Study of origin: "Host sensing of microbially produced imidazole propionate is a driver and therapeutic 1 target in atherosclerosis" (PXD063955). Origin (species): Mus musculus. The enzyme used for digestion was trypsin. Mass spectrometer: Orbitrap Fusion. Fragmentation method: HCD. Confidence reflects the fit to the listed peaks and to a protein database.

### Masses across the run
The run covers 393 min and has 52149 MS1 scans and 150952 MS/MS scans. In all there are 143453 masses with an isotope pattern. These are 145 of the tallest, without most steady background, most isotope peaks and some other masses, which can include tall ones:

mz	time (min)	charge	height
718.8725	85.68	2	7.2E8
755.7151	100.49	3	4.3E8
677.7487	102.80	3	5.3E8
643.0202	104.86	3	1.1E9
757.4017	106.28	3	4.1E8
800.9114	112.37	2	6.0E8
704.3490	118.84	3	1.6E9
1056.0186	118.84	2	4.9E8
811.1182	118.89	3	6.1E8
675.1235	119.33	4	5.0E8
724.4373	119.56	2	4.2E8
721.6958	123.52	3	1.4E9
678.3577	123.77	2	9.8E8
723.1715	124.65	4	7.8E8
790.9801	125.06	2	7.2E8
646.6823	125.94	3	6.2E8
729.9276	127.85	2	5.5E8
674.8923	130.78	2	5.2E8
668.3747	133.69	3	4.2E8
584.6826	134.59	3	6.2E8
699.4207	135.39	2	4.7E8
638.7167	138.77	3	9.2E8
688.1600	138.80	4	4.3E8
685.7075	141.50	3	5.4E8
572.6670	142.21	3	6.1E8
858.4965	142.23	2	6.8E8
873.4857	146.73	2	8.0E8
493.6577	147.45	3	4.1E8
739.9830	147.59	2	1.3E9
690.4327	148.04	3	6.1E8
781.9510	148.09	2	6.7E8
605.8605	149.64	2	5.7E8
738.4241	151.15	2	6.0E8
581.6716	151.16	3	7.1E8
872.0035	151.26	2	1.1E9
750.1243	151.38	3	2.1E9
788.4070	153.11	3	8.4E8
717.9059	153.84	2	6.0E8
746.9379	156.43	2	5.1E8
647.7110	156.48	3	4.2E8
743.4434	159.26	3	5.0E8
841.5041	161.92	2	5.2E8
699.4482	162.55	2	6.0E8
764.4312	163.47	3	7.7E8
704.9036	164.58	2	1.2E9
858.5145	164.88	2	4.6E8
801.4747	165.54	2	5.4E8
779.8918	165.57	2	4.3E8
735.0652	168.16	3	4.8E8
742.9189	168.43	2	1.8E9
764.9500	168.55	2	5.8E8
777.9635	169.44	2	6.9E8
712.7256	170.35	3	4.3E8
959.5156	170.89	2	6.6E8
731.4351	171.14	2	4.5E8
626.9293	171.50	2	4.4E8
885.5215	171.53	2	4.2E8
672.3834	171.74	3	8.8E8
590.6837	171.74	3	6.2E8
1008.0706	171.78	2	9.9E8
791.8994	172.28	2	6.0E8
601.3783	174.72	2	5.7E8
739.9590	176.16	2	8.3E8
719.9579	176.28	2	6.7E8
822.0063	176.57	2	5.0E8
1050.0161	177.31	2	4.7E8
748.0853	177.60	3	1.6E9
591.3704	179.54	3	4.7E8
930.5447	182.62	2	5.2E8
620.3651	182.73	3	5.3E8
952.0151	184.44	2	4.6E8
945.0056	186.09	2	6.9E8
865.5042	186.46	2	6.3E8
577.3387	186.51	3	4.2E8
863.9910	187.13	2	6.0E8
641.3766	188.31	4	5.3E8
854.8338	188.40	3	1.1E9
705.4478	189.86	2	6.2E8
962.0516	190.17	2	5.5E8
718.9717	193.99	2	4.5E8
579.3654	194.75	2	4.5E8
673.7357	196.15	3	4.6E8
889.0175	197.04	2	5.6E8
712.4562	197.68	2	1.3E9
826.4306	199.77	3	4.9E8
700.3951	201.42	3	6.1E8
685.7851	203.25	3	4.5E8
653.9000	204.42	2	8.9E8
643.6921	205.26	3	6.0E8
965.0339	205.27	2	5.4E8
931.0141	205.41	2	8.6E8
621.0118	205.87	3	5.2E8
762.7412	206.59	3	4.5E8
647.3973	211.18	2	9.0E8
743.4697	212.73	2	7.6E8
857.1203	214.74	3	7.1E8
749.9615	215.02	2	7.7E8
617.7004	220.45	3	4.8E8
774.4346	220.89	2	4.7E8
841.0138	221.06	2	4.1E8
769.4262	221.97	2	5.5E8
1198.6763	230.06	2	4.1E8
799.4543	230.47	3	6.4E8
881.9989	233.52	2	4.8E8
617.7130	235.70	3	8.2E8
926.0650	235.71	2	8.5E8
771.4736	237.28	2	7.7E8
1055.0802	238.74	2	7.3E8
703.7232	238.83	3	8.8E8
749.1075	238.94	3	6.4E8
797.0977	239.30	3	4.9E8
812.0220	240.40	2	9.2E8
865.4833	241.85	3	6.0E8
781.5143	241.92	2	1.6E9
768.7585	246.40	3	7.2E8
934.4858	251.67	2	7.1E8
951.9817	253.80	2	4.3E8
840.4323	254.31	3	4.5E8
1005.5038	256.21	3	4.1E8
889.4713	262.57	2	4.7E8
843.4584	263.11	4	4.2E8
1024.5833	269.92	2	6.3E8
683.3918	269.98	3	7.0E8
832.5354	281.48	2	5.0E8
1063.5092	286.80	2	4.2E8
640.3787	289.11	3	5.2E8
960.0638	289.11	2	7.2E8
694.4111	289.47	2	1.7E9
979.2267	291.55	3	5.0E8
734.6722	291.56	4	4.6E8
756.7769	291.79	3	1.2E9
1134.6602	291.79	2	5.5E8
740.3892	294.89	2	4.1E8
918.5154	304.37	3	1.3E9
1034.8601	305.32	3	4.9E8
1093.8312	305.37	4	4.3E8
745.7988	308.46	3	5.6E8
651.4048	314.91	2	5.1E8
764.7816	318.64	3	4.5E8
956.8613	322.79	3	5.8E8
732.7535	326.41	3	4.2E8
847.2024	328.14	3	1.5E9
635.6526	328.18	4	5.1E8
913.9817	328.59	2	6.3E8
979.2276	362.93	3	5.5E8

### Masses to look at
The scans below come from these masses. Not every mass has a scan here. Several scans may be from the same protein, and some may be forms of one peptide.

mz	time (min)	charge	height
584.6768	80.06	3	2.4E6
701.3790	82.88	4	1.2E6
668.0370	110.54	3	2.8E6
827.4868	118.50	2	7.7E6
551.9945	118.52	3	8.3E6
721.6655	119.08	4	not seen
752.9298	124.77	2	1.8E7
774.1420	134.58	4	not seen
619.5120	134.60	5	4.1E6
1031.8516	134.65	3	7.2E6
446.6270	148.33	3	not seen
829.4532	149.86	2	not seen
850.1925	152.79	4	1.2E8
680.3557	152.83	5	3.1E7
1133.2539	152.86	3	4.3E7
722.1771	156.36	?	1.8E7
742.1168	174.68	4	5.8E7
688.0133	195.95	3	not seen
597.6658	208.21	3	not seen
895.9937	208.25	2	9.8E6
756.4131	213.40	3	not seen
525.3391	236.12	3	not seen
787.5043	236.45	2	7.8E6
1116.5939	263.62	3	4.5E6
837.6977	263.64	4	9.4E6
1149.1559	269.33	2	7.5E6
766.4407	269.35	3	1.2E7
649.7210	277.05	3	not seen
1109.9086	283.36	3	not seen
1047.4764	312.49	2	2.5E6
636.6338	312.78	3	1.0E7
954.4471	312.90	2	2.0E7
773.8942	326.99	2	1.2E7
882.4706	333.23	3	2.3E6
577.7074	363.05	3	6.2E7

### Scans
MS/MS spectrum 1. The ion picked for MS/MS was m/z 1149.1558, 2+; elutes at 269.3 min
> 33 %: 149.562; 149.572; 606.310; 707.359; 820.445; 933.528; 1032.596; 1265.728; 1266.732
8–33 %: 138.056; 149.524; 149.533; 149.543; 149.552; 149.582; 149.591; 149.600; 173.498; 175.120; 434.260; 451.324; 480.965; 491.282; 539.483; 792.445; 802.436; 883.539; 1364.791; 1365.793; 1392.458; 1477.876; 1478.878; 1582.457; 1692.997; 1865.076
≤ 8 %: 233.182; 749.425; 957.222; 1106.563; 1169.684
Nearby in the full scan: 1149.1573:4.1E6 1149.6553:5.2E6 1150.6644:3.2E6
Candidate peptides:
#1 (tmtpro)-EGDTIIVPGVEGPIVTQIR - 99%
Peak identities:
175.120 y1
434.260 b1
491.282 b2
606.310 b3
707.359 b4
792.445 a5
802.436 b5-H2O
820.445 b5
883.539 y8
933.528 b6
1032.596 b7
1265.728 y12
1266.732 y12 iso1
1364.791 y13
1365.793 y13 iso1
1477.876 y14
1478.878 y14 iso1

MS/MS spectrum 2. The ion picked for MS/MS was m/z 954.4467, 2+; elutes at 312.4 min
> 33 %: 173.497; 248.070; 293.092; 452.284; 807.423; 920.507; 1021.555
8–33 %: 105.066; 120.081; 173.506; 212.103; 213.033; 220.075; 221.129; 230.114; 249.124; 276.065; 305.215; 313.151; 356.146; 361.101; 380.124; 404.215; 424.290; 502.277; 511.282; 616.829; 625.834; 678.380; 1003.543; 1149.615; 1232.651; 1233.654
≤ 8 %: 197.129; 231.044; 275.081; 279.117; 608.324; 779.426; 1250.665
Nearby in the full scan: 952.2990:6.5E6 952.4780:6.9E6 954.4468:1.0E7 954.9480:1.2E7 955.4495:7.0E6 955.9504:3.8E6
Candidate peptides:
#1 (tmtpro)-FPEELTQTFMSC(cam)N - 99%
Peak identities:
120.081 F immonium
212.103 internal TQ-H2O
220.075 internal SC(cam)-CO
221.129 internal TF-CO
230.114 internal TQ
248.070 internal SC(cam)
249.124 internal TF
275.081 y2-H2O
276.065 y2-NH3
279.117 internal FM
293.092 y2
305.215 intact tag
356.146 internal PEE
380.124 y3
424.290 a1
452.284 b1
678.380 b3
779.426 a4
807.423 b4
920.507 b5
1003.543 b6-H2O
1021.555 b6
1149.615 b7
1232.651 b8-H2O
1233.654 b8-H2O iso1
1250.665 b8

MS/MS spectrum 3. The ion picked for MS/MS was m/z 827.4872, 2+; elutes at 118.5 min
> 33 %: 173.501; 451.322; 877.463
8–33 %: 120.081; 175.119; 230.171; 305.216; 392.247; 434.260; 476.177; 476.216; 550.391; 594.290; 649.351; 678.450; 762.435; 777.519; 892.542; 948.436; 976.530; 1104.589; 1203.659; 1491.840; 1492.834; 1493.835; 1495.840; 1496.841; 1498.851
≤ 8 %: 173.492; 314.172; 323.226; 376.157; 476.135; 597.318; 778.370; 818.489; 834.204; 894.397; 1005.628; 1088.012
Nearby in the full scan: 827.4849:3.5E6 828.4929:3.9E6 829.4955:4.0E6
Candidate peptides:
#1 (tmtpro)-SQELDVQVK(tmtpro) - 99%
Peak identities:
305.216 intact tag
392.247 b1
451.322 y1
550.391 y2
649.351 b3
678.450 y3
762.435 b4
777.519 y4
818.489 p-H2O²⁺
877.463 b5
892.542 y5
976.530 b6
1005.628 y6
1104.589 b7
1203.659 b8

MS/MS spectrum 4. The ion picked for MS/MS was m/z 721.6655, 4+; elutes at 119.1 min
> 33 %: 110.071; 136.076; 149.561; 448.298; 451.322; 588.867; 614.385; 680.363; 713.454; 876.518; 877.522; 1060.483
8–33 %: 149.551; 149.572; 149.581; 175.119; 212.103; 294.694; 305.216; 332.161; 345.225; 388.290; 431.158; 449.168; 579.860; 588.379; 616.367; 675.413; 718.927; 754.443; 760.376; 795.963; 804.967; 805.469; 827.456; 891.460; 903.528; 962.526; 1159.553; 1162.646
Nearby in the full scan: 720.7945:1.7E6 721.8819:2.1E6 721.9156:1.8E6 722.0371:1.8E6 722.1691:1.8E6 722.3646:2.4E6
Candidate peptides:
#1 (tmtpro)-GTK(tmtpro)PPSPYATITVGETSHK(tmtpro) - 99%
Peak identities:
110.071 H immonium
136.076 Y immonium
294.694 y2²⁺
305.216 intact tag
332.161 internal PYA
448.298 b3²⁺
451.322 y1
579.860 b6-H2O²⁺
588.379 y2
588.867 b6²⁺
675.413 y3
718.927 b8²⁺
754.443 b9²⁺
795.963 b10-H2O²⁺
804.967 b10²⁺
805.469 b10²⁺ iso1
903.528 b12-NH3²⁺
962.526 y6
1162.646 y8

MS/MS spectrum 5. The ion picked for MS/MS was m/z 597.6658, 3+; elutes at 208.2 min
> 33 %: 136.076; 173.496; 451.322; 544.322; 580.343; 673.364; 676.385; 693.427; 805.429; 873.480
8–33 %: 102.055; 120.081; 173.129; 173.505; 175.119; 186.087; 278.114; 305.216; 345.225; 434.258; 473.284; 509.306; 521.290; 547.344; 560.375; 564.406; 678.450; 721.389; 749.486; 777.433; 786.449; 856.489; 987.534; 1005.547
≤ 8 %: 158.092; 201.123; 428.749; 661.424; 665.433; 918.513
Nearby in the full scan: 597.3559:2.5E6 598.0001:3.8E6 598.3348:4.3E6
Candidate peptides:
#1 (tmtpro)-ELEELSLEAQGIR - 99%
Peak identities:
102.055 E immonium
158.092 y1-NH3
173.129 internal LS-CO
175.119 y1
186.087 internal QG
201.123 internal LS
305.216 intact tag
345.225 y3
434.258 b1
473.284 y4
544.322 y5
547.344 b2
673.364 y6
676.385 b3
777.433 a4
786.449 y7
805.429 b4
873.480 y8
918.513 b5
987.534 b6-H2O
1005.547 b6

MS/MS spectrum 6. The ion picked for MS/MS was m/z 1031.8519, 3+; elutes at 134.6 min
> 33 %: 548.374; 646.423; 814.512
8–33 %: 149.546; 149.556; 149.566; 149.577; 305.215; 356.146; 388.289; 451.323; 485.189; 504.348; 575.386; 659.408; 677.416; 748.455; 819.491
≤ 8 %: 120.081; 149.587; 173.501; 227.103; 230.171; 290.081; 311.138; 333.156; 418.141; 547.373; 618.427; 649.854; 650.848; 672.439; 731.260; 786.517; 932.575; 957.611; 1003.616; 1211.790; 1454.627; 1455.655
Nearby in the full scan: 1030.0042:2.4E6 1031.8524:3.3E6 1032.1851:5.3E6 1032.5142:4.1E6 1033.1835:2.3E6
Candidate peptides:
#1 K(tmtpro)AAAPAPEEEMDEC(cam)EQALAAEPK(tmtpro) - 90%
#2 (tmtpro)-KAAAPAPEEEMDEC(cam)EQALAAEPK(tmtpro) - 10%
Peak identities (first sequence):
227.103 internal PE
290.081 internal EC(cam)
305.215 intact tag
356.146 internal PEE
418.141 internal C(cam)EQ
451.323 y1
485.189 internal PEEE
504.348 b2
548.374 y2
575.386 b3
618.427 a4
646.423 b4
649.854 b10²⁺
659.408 y3-H2O
677.416 y3
731.260 internal PEEEMD
748.455 y4
786.517 a6
814.512 b6
819.491 y5
932.575 y6
1003.616 y7

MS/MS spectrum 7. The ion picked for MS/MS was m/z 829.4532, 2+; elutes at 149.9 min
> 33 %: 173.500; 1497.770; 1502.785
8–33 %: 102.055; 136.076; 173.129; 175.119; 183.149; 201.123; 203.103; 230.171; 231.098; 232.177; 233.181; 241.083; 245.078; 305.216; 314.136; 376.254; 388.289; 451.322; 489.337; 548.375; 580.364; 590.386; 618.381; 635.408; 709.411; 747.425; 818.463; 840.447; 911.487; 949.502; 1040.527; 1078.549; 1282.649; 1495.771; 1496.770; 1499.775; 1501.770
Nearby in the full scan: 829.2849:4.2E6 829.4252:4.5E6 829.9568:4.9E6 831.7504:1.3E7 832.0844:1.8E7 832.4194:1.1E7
Candidate peptides:
#1 (tmtpro)-VVDEEAMEK(tmtpro) - 50%
Peak identities:
102.055 E immonium
305.216 intact tag
451.322 y1
580.364 y2
590.386 a3
618.381 b3
747.425 b4
911.487 y5
1040.527 y6
1078.549 b7

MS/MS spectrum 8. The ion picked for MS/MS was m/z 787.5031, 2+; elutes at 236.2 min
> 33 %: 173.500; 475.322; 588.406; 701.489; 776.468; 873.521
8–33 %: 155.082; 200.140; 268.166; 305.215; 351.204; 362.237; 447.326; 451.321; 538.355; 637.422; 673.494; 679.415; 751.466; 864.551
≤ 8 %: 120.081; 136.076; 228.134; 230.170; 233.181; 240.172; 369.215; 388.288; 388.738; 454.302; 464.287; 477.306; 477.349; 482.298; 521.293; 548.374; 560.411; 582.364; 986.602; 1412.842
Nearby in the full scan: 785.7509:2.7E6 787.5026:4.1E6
Candidate peptides:
#1 (tmtpro)-GLLLPPPMK(tmtpro) - 99%
Peak identities:
305.215 intact tag
362.237 b1
388.738 y4²⁺
447.326 a2
451.321 y1
475.322 b2
560.411 a3
582.364 y2
588.406 b3
673.494 a4
679.415 y3
701.489 b4
776.468 y4
873.521 y5
986.602 y6

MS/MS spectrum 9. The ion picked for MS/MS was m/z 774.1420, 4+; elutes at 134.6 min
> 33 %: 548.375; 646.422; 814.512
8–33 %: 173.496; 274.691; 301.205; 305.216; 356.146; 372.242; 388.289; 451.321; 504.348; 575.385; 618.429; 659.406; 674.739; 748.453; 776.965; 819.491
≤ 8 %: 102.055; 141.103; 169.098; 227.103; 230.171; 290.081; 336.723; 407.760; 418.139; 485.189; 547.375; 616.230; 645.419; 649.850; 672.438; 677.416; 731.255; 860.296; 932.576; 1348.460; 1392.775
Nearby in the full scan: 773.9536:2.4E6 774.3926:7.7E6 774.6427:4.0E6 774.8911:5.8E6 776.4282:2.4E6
The same neutral mass as scan 6, in a different charge state and at about the same time. Recurring here: that scan's b6, b10²⁺, y1, y2, y3, y4, y5 and y6.
Candidate peptides:
#1 K(tmtpro)AAAPAPEEEMDEC(cam)EQALAAEPK(tmtpro) - 95%
Peak identities:
102.055 E immonium
141.103 internal AP-CO
169.098 internal AP
227.103 internal PE
274.691 y2²⁺
290.081 internal EC(cam)
305.216 intact tag
356.146 internal PEE
372.242 b5²⁺
407.760 b6²⁺
418.139 internal C(cam)EQ
451.321 y1
485.189 internal PEEE
504.348 b2
548.375 y2
575.385 b3
616.230 internal PEEEM
618.429 a4
646.422 b4
649.850 b10²⁺
659.406 y3-H2O
677.416 y3
731.255 internal PEEEMD
748.453 y4
814.512 b6
819.491 y5
932.576 y6

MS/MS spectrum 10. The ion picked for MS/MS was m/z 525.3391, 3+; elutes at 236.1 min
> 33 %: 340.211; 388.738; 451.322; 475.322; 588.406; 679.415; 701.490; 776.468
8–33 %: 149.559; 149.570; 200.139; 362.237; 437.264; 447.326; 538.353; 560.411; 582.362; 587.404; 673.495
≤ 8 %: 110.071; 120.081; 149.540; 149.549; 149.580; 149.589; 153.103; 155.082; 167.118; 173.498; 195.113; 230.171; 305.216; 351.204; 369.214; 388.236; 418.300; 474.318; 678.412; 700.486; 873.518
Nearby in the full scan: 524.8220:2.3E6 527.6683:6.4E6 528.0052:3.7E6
The same neutral mass as scan 8, in a different charge state and at about the same time. Shared peaks include scan 8's b3, b4, y1, y2, y3, y4, y4²⁺ and y5.
Candidate peptides:
#1 (tmtpro)-GLLLPPPMK(tmtpro) - 99%
Peak identities:
167.118 internal PP-CO
195.113 internal PP
305.216 intact tag
340.211 y3²⁺
362.237 b1
388.738 y4²⁺
437.264 y5²⁺
447.326 a2
451.322 y1
475.322 b2
560.411 a3
582.362 y2
588.406 b3
673.495 a4
679.415 y3
701.490 b4
776.468 y4
873.518 y5

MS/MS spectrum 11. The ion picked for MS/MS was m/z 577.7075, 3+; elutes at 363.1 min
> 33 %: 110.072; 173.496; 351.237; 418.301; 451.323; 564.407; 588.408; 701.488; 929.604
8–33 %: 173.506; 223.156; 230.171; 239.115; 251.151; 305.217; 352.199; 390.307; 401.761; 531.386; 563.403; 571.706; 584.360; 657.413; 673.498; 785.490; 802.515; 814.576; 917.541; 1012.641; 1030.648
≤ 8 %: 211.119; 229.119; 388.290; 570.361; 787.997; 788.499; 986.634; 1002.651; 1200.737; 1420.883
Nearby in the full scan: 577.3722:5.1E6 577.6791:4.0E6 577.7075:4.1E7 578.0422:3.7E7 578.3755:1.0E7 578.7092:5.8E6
Candidate peptides:
#1 (tmtpro)-ILGLLDTHLK(tmtpro) - 99%
Peak identities:
110.072 H immonium
211.119 internal TH-CO
223.156 internal HL-CO
229.119 internal LD
239.115 internal TH
251.151 internal HL
305.217 intact tag
351.237 y3²⁺
352.199 internal THL
390.307 a1
401.761 y4²⁺
418.301 b1
451.323 y1
531.386 b2
564.407 y2
571.706 p-H2O³⁺
584.360 b8²⁺
588.408 b3
657.413 y9²⁺
673.498 a4
701.488 b4
785.490 y4-NH3
802.515 y4
814.576 b5
917.541 y5
929.604 b6
1002.651 a7
1012.641 b7-H2O
1030.648 b7
1200.737 y8

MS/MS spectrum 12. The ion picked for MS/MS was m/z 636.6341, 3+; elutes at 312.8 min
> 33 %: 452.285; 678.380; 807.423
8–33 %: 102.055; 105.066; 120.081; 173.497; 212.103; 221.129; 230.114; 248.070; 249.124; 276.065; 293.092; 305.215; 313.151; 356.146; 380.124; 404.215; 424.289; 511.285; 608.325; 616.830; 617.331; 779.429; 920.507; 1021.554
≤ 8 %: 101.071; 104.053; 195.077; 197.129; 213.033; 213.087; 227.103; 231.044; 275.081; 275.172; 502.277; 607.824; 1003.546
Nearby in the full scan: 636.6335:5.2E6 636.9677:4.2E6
The same neutral mass as scan 2, at another charge and at about the same time. The peaks in common include scan 2's b1, b3, b4, b5, b6, y2 and y3.
Candidate peptides:
#1 (tmtpro)-FPEELTQTFMSC(cam)N - 99%
Peak identities:
101.071 Q immonium
102.055 E immonium
104.053 M immonium
120.081 F immonium
212.103 internal TQ-H2O
221.129 internal TF-CO
227.103 internal PE
230.114 internal TQ
248.070 internal SC(cam)
249.124 internal TF
275.081 y2-H2O
276.065 y2-NH3
293.092 y2
305.215 intact tag
356.146 internal PEE
380.124 y3
424.289 a1
452.285 b1
678.380 b3
779.429 a4
807.423 b4
920.507 b5
1003.546 b6-H2O
1021.554 b6

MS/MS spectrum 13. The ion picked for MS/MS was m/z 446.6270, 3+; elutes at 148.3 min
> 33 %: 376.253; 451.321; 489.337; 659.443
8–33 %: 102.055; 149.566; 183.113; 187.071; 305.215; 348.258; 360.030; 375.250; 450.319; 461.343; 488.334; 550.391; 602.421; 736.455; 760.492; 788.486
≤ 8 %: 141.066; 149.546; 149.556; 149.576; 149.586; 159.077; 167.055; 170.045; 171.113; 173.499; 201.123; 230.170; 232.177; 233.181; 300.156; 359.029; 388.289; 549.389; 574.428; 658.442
Candidate peptides:
#1 (tmtpro)-AILGEVK(tmtpro) - 99%
Peak identities:
102.055 E immonium
159.077 internal GE-CO
171.113 internal LG
187.071 internal GE
300.156 internal LGE
305.215 intact tag
348.258 a1
376.253 b1
451.321 y1
461.343 a2
489.337 b2
550.391 y2
574.428 a3
602.421 b3
659.443 b4
736.455 y4
760.492 a5
788.486 b5

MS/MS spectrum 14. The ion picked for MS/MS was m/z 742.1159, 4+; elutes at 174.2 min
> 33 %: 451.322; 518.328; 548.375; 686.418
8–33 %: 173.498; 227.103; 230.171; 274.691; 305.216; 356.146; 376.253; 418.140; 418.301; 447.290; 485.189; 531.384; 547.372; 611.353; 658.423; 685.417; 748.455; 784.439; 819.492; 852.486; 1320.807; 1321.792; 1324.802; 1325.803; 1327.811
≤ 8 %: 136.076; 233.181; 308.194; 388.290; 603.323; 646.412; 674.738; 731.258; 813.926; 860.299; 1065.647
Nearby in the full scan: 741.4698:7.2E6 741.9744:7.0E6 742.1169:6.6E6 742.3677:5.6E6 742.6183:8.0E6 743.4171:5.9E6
Compared with scan 6, this peptide measures about 128.10 Da lighter. Shared peaks include that scan's y1, y2, y4 and y5. Moved by the same mass: that scan's b2 to 376.253 (b1 here), b3 to 447.290 (b2 here), b4 to 518.328 (b3 here), b6 to 686.418 (b5 here).
Candidate peptides:
#1 (tmtpro)-AAAPAPEEEMDEC(cam)EQALAAEPK(tmtpro) - 90%
Peak identities:
227.103 internal PE
274.691 y2²⁺
305.216 intact tag
356.146 internal PEE
376.253 b1
418.140 internal C(cam)EQ
447.290 b2
451.322 y1
485.189 internal PEEE
518.328 b3
548.375 y2
658.423 a5
686.418 b5
731.258 internal PEEEMD
748.455 y4
819.492 y5

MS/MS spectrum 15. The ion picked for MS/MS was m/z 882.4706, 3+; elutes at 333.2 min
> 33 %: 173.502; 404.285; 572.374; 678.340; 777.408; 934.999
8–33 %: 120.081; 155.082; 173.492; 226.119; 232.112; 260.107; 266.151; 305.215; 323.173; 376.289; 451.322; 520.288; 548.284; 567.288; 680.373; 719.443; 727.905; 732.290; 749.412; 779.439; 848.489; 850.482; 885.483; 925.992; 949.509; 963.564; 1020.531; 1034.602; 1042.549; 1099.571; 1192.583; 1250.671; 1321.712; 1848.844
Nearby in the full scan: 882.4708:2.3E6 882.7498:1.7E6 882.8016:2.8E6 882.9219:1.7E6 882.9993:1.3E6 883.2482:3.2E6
Candidate peptides:
#1 (tmtpro)-DGGSGVPPAGPGAASEALAVLTSFGR - 90%
Peak identities:
120.081 F immonium
155.082 internal GP
226.119 internal PAG
266.151 internal PPA
305.215 intact tag
323.173 internal PPAG
567.288 y5
678.340 b5
680.373 y6
749.412 a6
777.408 b6
779.439 y7
850.482 y8
925.992 y20-H2O²⁺
934.999 y20²⁺
963.564 y9
1034.602 y10
1042.549 b9
1099.571 b10
1250.671 y12
1321.712 y13

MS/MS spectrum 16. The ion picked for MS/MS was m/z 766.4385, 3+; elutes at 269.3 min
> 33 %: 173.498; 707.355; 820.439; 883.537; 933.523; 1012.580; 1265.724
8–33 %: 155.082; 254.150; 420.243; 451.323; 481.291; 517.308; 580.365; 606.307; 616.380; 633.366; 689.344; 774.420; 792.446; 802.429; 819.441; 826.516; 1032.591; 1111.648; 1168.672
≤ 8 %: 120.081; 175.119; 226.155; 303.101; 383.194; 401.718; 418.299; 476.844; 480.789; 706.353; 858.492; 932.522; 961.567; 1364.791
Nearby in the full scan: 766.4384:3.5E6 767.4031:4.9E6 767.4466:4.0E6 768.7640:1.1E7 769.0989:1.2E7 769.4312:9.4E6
The same neutral mass as scan 1, in a different charge state and at about the same time. The peaks in common include scan 1's b4, b5, b6, b7, y1, y8, y12 and y13.
Candidate peptides:
#1 (tmtpro)-EGDTIIVPGVEGPIVTQIR - 99%
Peak identities:
155.082 internal PG
175.119 y1
254.150 internal VPG
383.194 internal PGVE
517.308 y4
606.307 b3
616.380 y5
633.366 y12²⁺
689.344 b4-H2O
707.355 b4
792.446 a5
802.429 b5-H2O
820.439 b5
826.516 y7
883.537 y8
933.523 b6
1012.580 y9
1032.591 b7
1111.648 y10
1168.672 y11
1265.724 y12
1364.791 y13

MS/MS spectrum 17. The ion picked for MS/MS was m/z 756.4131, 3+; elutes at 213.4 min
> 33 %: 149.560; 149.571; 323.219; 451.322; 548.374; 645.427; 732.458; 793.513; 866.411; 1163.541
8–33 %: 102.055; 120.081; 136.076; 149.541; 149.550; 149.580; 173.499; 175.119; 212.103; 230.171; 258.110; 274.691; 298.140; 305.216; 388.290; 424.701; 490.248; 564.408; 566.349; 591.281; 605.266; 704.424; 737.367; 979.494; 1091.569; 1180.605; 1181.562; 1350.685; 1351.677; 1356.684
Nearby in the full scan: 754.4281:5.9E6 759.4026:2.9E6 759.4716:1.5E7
Candidate peptides:
#1 (tmtpro)-DDTTELDSLGLASPPK(tmtpro) - 99%
Peak identities:
102.055 E immonium
274.691 y2²⁺
305.216 intact tag
323.219 y3²⁺
451.322 y1
548.374 y2
645.427 y3
732.458 y4
737.367 b4
866.411 b5
979.494 b6
1163.541 b8-H2O
1181.562 b8

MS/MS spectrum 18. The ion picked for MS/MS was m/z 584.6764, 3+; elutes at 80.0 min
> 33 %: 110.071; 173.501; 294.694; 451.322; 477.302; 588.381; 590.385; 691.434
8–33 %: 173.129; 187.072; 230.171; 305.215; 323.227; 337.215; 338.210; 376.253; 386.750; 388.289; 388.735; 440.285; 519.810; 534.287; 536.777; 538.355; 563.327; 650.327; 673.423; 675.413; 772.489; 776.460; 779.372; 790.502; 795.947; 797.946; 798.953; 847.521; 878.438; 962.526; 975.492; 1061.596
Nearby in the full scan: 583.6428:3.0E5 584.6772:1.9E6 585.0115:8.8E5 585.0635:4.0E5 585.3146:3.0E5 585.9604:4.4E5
Compared with scan 4, this peptide measures about 1131.63 Da lighter. Recurring here: scan 4's y1, y2, y2²⁺, y3 and y6.
Candidate peptides:
#1 (tmtpro)-ATITVGETSHK(tmtpro) - 99%
Peak identities:
110.071 H immonium
187.072 internal GE
294.694 y2²⁺
305.215 intact tag
338.210 y3²⁺
376.253 b1
388.735 y4²⁺
451.322 y1
477.302 b2
588.381 y2
590.385 b3
673.423 b4-H2O
675.413 y3
691.434 b4
772.489 b5-H2O
776.460 y4
790.502 b5
847.521 b6
962.526 y6
1061.596 y7

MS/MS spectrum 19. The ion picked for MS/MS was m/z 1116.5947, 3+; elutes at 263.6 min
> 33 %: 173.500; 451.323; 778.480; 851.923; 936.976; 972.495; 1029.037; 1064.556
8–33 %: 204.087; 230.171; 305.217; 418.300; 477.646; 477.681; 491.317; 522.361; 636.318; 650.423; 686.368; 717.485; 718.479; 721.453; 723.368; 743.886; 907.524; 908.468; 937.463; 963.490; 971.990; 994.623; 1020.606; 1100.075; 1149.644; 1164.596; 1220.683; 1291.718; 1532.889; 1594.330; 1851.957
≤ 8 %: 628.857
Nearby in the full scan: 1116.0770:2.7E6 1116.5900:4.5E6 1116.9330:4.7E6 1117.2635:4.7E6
Candidate peptides:
#1 (tmtpro)-SEDSTK(tmtpro)DDTDLGALAAEIEGAGAAK(tmtpro) - 99%
Peak identities:
305.217 intact tag
451.323 y1
522.361 y2
628.857 b6²⁺
636.318 b3
650.423 y4
686.368 b7²⁺
721.453 y5
743.886 b8²⁺
778.480 y6
851.923 b10²⁺
907.524 y7
908.468 b11²⁺
936.976 b12²⁺
963.490 b13-H2O²⁺
972.495 b13²⁺
1020.606 y8
1029.037 b14²⁺
1064.556 b15²⁺
1100.075 b16²⁺
1149.644 y9
1164.596 b17²⁺
1220.683 y10
1291.718 y11

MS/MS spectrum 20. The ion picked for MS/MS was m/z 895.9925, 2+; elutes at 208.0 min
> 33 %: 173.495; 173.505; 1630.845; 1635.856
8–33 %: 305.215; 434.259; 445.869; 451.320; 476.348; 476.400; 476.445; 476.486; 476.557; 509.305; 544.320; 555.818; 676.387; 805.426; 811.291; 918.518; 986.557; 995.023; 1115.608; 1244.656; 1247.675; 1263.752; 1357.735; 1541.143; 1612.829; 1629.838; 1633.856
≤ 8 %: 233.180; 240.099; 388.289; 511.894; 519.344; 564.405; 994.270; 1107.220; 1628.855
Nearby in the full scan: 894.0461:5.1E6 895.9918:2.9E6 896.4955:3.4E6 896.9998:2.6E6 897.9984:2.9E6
Same neutral mass as scan 5, at another charge and at about the same time. The peaks in common include that scan's b1, b3, b4, b5 and y5.
Candidate peptides:
#1 (tmtpro)-ELEELSLEAQGIR - 99%
Peak identities:
305.215 intact tag
434.259 b1
519.344 a2
544.320 y5
676.387 b3
805.426 b4
918.518 b5
986.557 y9
1115.608 y10
1244.656 y11
1247.675 b8
1357.735 y12

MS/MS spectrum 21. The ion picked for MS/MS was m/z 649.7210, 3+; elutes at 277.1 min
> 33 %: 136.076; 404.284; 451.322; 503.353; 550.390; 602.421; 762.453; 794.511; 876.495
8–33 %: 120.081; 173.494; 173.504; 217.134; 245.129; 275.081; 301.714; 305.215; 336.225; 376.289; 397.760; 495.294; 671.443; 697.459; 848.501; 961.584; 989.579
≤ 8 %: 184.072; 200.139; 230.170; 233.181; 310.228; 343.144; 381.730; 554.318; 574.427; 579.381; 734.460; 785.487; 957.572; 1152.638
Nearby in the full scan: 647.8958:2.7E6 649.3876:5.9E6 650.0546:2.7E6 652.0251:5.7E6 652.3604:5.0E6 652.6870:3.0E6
Candidate peptides: unidentified
Several fragments fit a peptide of similar m/z: (tmtpro)-VVVC(cam)NLYPFVK(tmtpro) [z=3] - y1 451.322, b2 503.353, y2 550.390, b3 602.421, y3 697.459, b4 762.453, y4 794.511, b5 876.495, y5 957.572, b6 989.579, b7 1152.638

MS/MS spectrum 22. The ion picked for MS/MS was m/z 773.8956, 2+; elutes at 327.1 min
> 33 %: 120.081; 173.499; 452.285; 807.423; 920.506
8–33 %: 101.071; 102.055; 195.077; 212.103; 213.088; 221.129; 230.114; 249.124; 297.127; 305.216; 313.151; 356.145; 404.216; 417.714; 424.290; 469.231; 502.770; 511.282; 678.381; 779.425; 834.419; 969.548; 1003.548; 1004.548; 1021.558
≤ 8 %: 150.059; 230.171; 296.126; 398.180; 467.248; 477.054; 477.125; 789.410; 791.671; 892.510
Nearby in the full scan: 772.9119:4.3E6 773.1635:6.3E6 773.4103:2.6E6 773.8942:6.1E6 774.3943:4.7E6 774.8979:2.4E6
Against scan 2, the neutral mass is about 361.10 Da lighter. Recurring here: scan 2's b1, b3, b4, b5 and b6.
Candidate peptides:
#1 (tmtpro)-FPEELTQTFM - 99%
Peak identities:
101.071 Q immonium
102.055 E immonium
120.081 F immonium
150.059 y1
212.103 internal TQ-H2O
221.129 internal TF-CO
230.114 internal TQ
249.124 internal TF
297.127 y2
305.216 intact tag
356.145 internal PEE
398.180 y3
424.290 a1
452.285 b1
469.231 internal PEEL
678.381 b3
779.425 a4
789.410 b4-H2O
807.423 b4
892.510 a5
920.506 b5
1003.548 b6-H2O
1004.548 b6-H2O iso1
1021.558 b6

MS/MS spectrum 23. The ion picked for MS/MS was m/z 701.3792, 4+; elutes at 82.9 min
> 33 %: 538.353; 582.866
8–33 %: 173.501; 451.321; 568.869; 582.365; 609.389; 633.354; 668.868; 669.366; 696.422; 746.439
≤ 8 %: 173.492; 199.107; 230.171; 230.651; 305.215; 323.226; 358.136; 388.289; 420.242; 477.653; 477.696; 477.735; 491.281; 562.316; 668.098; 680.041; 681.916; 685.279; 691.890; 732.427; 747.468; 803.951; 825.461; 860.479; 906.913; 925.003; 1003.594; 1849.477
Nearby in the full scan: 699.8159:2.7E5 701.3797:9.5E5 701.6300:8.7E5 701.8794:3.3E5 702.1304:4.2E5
Candidate peptides:
#1 (tmtpro)-DAAAVK(tmtpro)PTENNEEESASK(tmtpro) - 99%
Peak identities:
199.107 internal PT
305.215 intact tag
358.136 internal ENN
420.242 b1
451.321 y1
491.281 b2
538.353 y2
562.316 b3
582.866 b6²⁺
609.389 y3
633.354 b4
681.916 b8²⁺
685.279 internal PTENNE
696.422 y4
732.427 b5
746.439 b9²⁺
825.461 y5
860.479 b11²⁺
925.003 b12²⁺

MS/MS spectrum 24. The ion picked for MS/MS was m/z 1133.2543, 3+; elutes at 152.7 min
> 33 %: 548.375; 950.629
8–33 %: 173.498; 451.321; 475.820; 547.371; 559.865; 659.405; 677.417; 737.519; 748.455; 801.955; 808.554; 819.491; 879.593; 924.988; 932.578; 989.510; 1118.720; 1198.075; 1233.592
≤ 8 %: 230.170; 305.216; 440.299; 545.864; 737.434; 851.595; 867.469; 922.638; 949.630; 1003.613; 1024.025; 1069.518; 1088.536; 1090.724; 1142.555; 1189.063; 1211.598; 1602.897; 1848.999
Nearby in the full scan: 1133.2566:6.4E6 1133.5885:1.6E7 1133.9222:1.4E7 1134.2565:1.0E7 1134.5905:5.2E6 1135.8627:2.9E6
Against scan 9, the neutral mass is about 304.20 Da heavier. Recurring here: scan 9's y1, y2, y3, y4, y5 and y6. Moved by the same mass, divided by the ion's charge: scan 9's b2 to 808.554, b3 to 879.593, b4 to 950.629, b6 to 1118.720, b6²⁺ to 559.865.
Candidate peptides:
#1 (tmtpro)-K(tmtpro)AAAPAPEEEMDEC(cam)EQALAAEPK(tmtpro) - 99%
Peak identities:
305.216 intact tag
440.299 b3²⁺
451.321 y1
475.820 b4²⁺
548.375 y2
559.865 b6²⁺
659.405 y3-H2O
677.417 y3
737.434 b9²⁺
737.519 b1
748.455 y4
801.955 b10²⁺
808.554 b2
819.491 y5
851.595 a3
867.469 b11²⁺
879.593 b3
922.638 a4
924.988 b12²⁺
932.578 y6
950.629 b4
989.510 b13²⁺
1003.613 y7
1069.518 b14²⁺
1090.724 a6
1118.720 b6
1189.063 b16-H2O²⁺
1198.075 b16²⁺
1233.592 b17²⁺
1602.897 b10

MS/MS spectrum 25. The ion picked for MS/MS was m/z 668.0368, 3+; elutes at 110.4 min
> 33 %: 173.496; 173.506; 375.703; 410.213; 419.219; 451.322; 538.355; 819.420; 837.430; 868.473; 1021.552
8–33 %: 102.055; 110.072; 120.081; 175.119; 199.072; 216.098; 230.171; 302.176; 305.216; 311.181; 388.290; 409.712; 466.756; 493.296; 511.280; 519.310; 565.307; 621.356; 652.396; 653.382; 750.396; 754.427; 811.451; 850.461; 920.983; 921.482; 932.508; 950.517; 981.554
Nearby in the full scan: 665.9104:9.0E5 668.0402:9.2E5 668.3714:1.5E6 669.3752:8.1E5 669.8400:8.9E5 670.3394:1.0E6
Candidate peptides:
#1 (tmtpro)-STQESLAIGGTDSK(tmtpro) - 99%
Peak identities:
102.055 E immonium
216.098 internal GGT
305.216 intact tag
451.322 y1
493.296 b2
538.355 y2
621.356 b3
653.382 y3
750.396 b4
754.427 y4
811.451 y5
819.420 b5-H2O
837.430 b5
850.461 y6-H2O
868.473 y6
932.508 b6-H2O
950.517 b6
981.554 y7
1021.552 b7

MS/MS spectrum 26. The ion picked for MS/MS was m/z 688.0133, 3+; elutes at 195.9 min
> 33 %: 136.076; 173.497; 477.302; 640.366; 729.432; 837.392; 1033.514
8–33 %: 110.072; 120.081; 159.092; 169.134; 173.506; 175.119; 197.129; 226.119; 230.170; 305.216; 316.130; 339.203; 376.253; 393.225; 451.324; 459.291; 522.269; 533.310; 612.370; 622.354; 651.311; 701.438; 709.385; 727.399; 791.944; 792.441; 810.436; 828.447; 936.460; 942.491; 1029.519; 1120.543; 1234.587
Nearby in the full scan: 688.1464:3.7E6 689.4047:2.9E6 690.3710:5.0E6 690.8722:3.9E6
Candidate peptides:
#1 (tmtpro)-ATYSTNSPVWEEAFR - 99%
Peak identities:
120.081 F immonium
136.076 Y immonium
159.092 W immonium
169.134 internal PV-CO
175.119 y1
197.129 internal PV
305.216 intact tag
316.130 internal WE
376.253 b1
393.225 y3
459.291 b2-H2O
477.302 b2
522.269 y4
612.370 a3
622.354 b3-H2O
640.366 b3
651.311 y5
709.385 b4-H2O
727.399 b4
810.436 b5-H2O
828.447 b5
837.392 y6
936.460 y7
942.491 b6
1029.519 b7
1033.514 y8
1120.543 y9
1234.587 y10

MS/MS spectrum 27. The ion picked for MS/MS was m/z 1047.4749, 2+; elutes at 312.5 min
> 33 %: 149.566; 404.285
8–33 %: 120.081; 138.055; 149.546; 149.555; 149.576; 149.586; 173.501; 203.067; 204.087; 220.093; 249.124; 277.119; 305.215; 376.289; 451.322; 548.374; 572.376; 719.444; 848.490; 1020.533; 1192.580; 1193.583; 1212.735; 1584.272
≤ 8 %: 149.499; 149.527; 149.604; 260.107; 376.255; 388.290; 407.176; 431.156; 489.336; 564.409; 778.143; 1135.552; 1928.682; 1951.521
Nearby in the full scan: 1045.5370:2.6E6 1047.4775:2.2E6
Candidate peptides:
#1 (tmtpro)-VPAFEGDDGFC(cam)VFESN - 99%
Peak identities:
120.081 F immonium
203.067 y2-NH3
220.093 y2
249.124 internal FE-CO
260.107 internal C(cam)V
277.119 internal FE
305.215 intact tag
376.289 a1
404.285 b1
407.176 internal FC(cam)V
572.376 b3
719.444 b4
848.490 b5
1020.533 b7
1135.552 b8
1192.580 b9
1193.583 b9 iso1

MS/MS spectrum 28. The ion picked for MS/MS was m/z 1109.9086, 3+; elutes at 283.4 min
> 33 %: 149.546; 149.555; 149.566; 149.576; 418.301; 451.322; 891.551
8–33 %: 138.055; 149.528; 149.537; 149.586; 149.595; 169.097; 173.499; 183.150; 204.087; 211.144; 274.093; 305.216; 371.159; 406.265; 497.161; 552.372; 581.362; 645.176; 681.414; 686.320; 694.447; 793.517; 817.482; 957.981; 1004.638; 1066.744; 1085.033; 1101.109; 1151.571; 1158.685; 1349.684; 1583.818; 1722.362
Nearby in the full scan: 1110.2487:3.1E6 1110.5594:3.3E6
Candidate peptides: no confident match

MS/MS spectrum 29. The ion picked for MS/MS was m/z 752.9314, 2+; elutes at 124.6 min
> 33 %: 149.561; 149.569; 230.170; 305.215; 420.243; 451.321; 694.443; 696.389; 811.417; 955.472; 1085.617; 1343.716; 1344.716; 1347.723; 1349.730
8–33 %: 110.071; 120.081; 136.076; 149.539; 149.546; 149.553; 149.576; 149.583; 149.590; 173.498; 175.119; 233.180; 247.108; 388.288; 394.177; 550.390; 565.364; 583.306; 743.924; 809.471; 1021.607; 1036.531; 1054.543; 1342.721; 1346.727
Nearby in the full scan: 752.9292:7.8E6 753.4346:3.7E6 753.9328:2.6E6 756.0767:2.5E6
Candidate peptides:
#1 (tmtpro)-DYLDGSVK(tmtpro) - 99%
Peak identities:
136.076 Y immonium
305.215 intact tag
420.243 b1
451.321 y1
550.390 y2
583.306 b2
694.443 y4
696.389 b3
743.924 p-H2O²⁺
809.471 y5
811.417 b4
955.472 b6
1036.531 b7-H2O
1054.543 b7
1085.617 y7

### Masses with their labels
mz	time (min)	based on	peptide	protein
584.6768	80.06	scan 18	(tmtpro)-ATITVGETSHK(tmtpro)	Esyt1
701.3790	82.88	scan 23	(tmtpro)-DAAAVK(tmtpro)PTENNEEESASK(tmtpro)	Eif5b
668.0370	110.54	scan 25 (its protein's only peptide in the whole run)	(tmtpro)-STQESLAIGGTDSK(tmtpro)	Lrrc41 (rests on one peptide)
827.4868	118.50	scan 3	(tmtpro)-SQELDVQVK(tmtpro)	Esyt1
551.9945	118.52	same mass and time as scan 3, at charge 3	(tmtpro)-SQELDVQVK(tmtpro)	Esyt1
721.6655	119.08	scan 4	(tmtpro)-GTK(tmtpro)PPSPYATITVGETSHK(tmtpro)	Esyt1
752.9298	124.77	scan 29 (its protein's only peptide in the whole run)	(tmtpro)-DYLDGSVK(tmtpro)	L factor type I (LF1) (rests on one peptide)
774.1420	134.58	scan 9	K(tmtpro)AAAPAPEEEMDEC(cam)EQALAAEPK(tmtpro)	Eef1g
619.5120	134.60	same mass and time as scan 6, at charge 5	K(tmtpro)AAAPAPEEEMDEC(cam)EQALAAEPK(tmtpro) (site uncertain)	Eef1g
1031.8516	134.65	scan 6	K(tmtpro)AAAPAPEEEMDEC(cam)EQALAAEPK(tmtpro) (site uncertain)	Eef1g
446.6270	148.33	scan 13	(tmtpro)-AILGEVK(tmtpro)	Eef1g
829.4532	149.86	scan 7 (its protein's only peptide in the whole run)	(tmtpro)-VVDEEAMEK(tmtpro) (uncertain)	Jmjd7, if the peptide is right (rests on one peptide)
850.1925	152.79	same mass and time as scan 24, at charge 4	(tmtpro)-K(tmtpro)AAAPAPEEEMDEC(cam)EQALAAEPK(tmtpro)	Eef1g
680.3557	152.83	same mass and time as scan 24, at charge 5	(tmtpro)-K(tmtpro)AAAPAPEEEMDEC(cam)EQALAAEPK(tmtpro)	Eef1g
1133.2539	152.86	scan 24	(tmtpro)-K(tmtpro)AAAPAPEEEMDEC(cam)EQALAAEPK(tmtpro)	Eef1g
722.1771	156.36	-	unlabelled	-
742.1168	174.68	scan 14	(tmtpro)-AAAPAPEEEMDEC(cam)EQALAAEPK(tmtpro)	Eef1g
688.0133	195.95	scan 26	(tmtpro)-ATYSTNSPVWEEAFR	Esyt1
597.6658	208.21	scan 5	(tmtpro)-ELEELSLEAQGIR	Eif5b
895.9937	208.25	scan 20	(tmtpro)-ELEELSLEAQGIR	Eif5b
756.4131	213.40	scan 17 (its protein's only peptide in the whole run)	(tmtpro)-DDTTELDSLGLASPPK(tmtpro)	Predicted gene, 56451 (A0A338P6I9) (rests on one peptide)
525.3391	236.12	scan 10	(tmtpro)-GLLLPPPMK(tmtpro)	Eif5b
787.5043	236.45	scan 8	(tmtpro)-GLLLPPPMK(tmtpro)	Eif5b
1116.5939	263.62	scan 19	(tmtpro)-SEDSTK(tmtpro)DDTDLGALAAEIEGAGAAK(tmtpro)	Eif5b
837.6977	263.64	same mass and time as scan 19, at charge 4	(tmtpro)-SEDSTK(tmtpro)DDTDLGALAAEIEGAGAAK(tmtpro)	Eif5b
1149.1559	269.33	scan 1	(tmtpro)-EGDTIIVPGVEGPIVTQIR	Eif5b
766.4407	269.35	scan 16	(tmtpro)-EGDTIIVPGVEGPIVTQIR	Eif5b
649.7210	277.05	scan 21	unlabelled	-
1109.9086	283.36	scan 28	unlabelled	-
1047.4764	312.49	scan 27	(tmtpro)-VPAFEGDDGFC(cam)VFESN	Eef1g
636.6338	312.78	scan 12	(tmtpro)-FPEELTQTFMSC(cam)N	Eef1g
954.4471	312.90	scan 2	(tmtpro)-FPEELTQTFMSC(cam)N	Eef1g
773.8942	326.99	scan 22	(tmtpro)-FPEELTQTFM	Eef1g
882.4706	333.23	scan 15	(tmtpro)-DGGSGVPPAGPGAASEALAVLTSFGR	Esyt1
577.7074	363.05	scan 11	(tmtpro)-ILGLLDTHLK(tmtpro)	Eef1g

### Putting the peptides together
- Scans 1, 5, 8, 10, 16, 19, 20 and 23: 5 peptides of Eukaryotic translation initiation factor 5B (Eif5b, Q05D44). These scans cover residues 9-33, 61-73, 77-94 and 880-907 of its 1216 residues.
- Scans 2, 6, 9, 11, 12, 13, 14, 22, 24 and 27: 7 peptides of Elongation factor 1-gamma (Eef1g, Q9D8N0). These scans cover residues 58-73, 138-147, 202-208, 253-275 and 328-340 of its 437 residues.
- Scans 3, 4, 15, 18 and 26: 5 peptides of Extended synaptotagmin-1 (Esyt1, Q3U7R1). These scans cover residues 25-50, 506-520, 528-536 and 802-820 of its 1092 residues.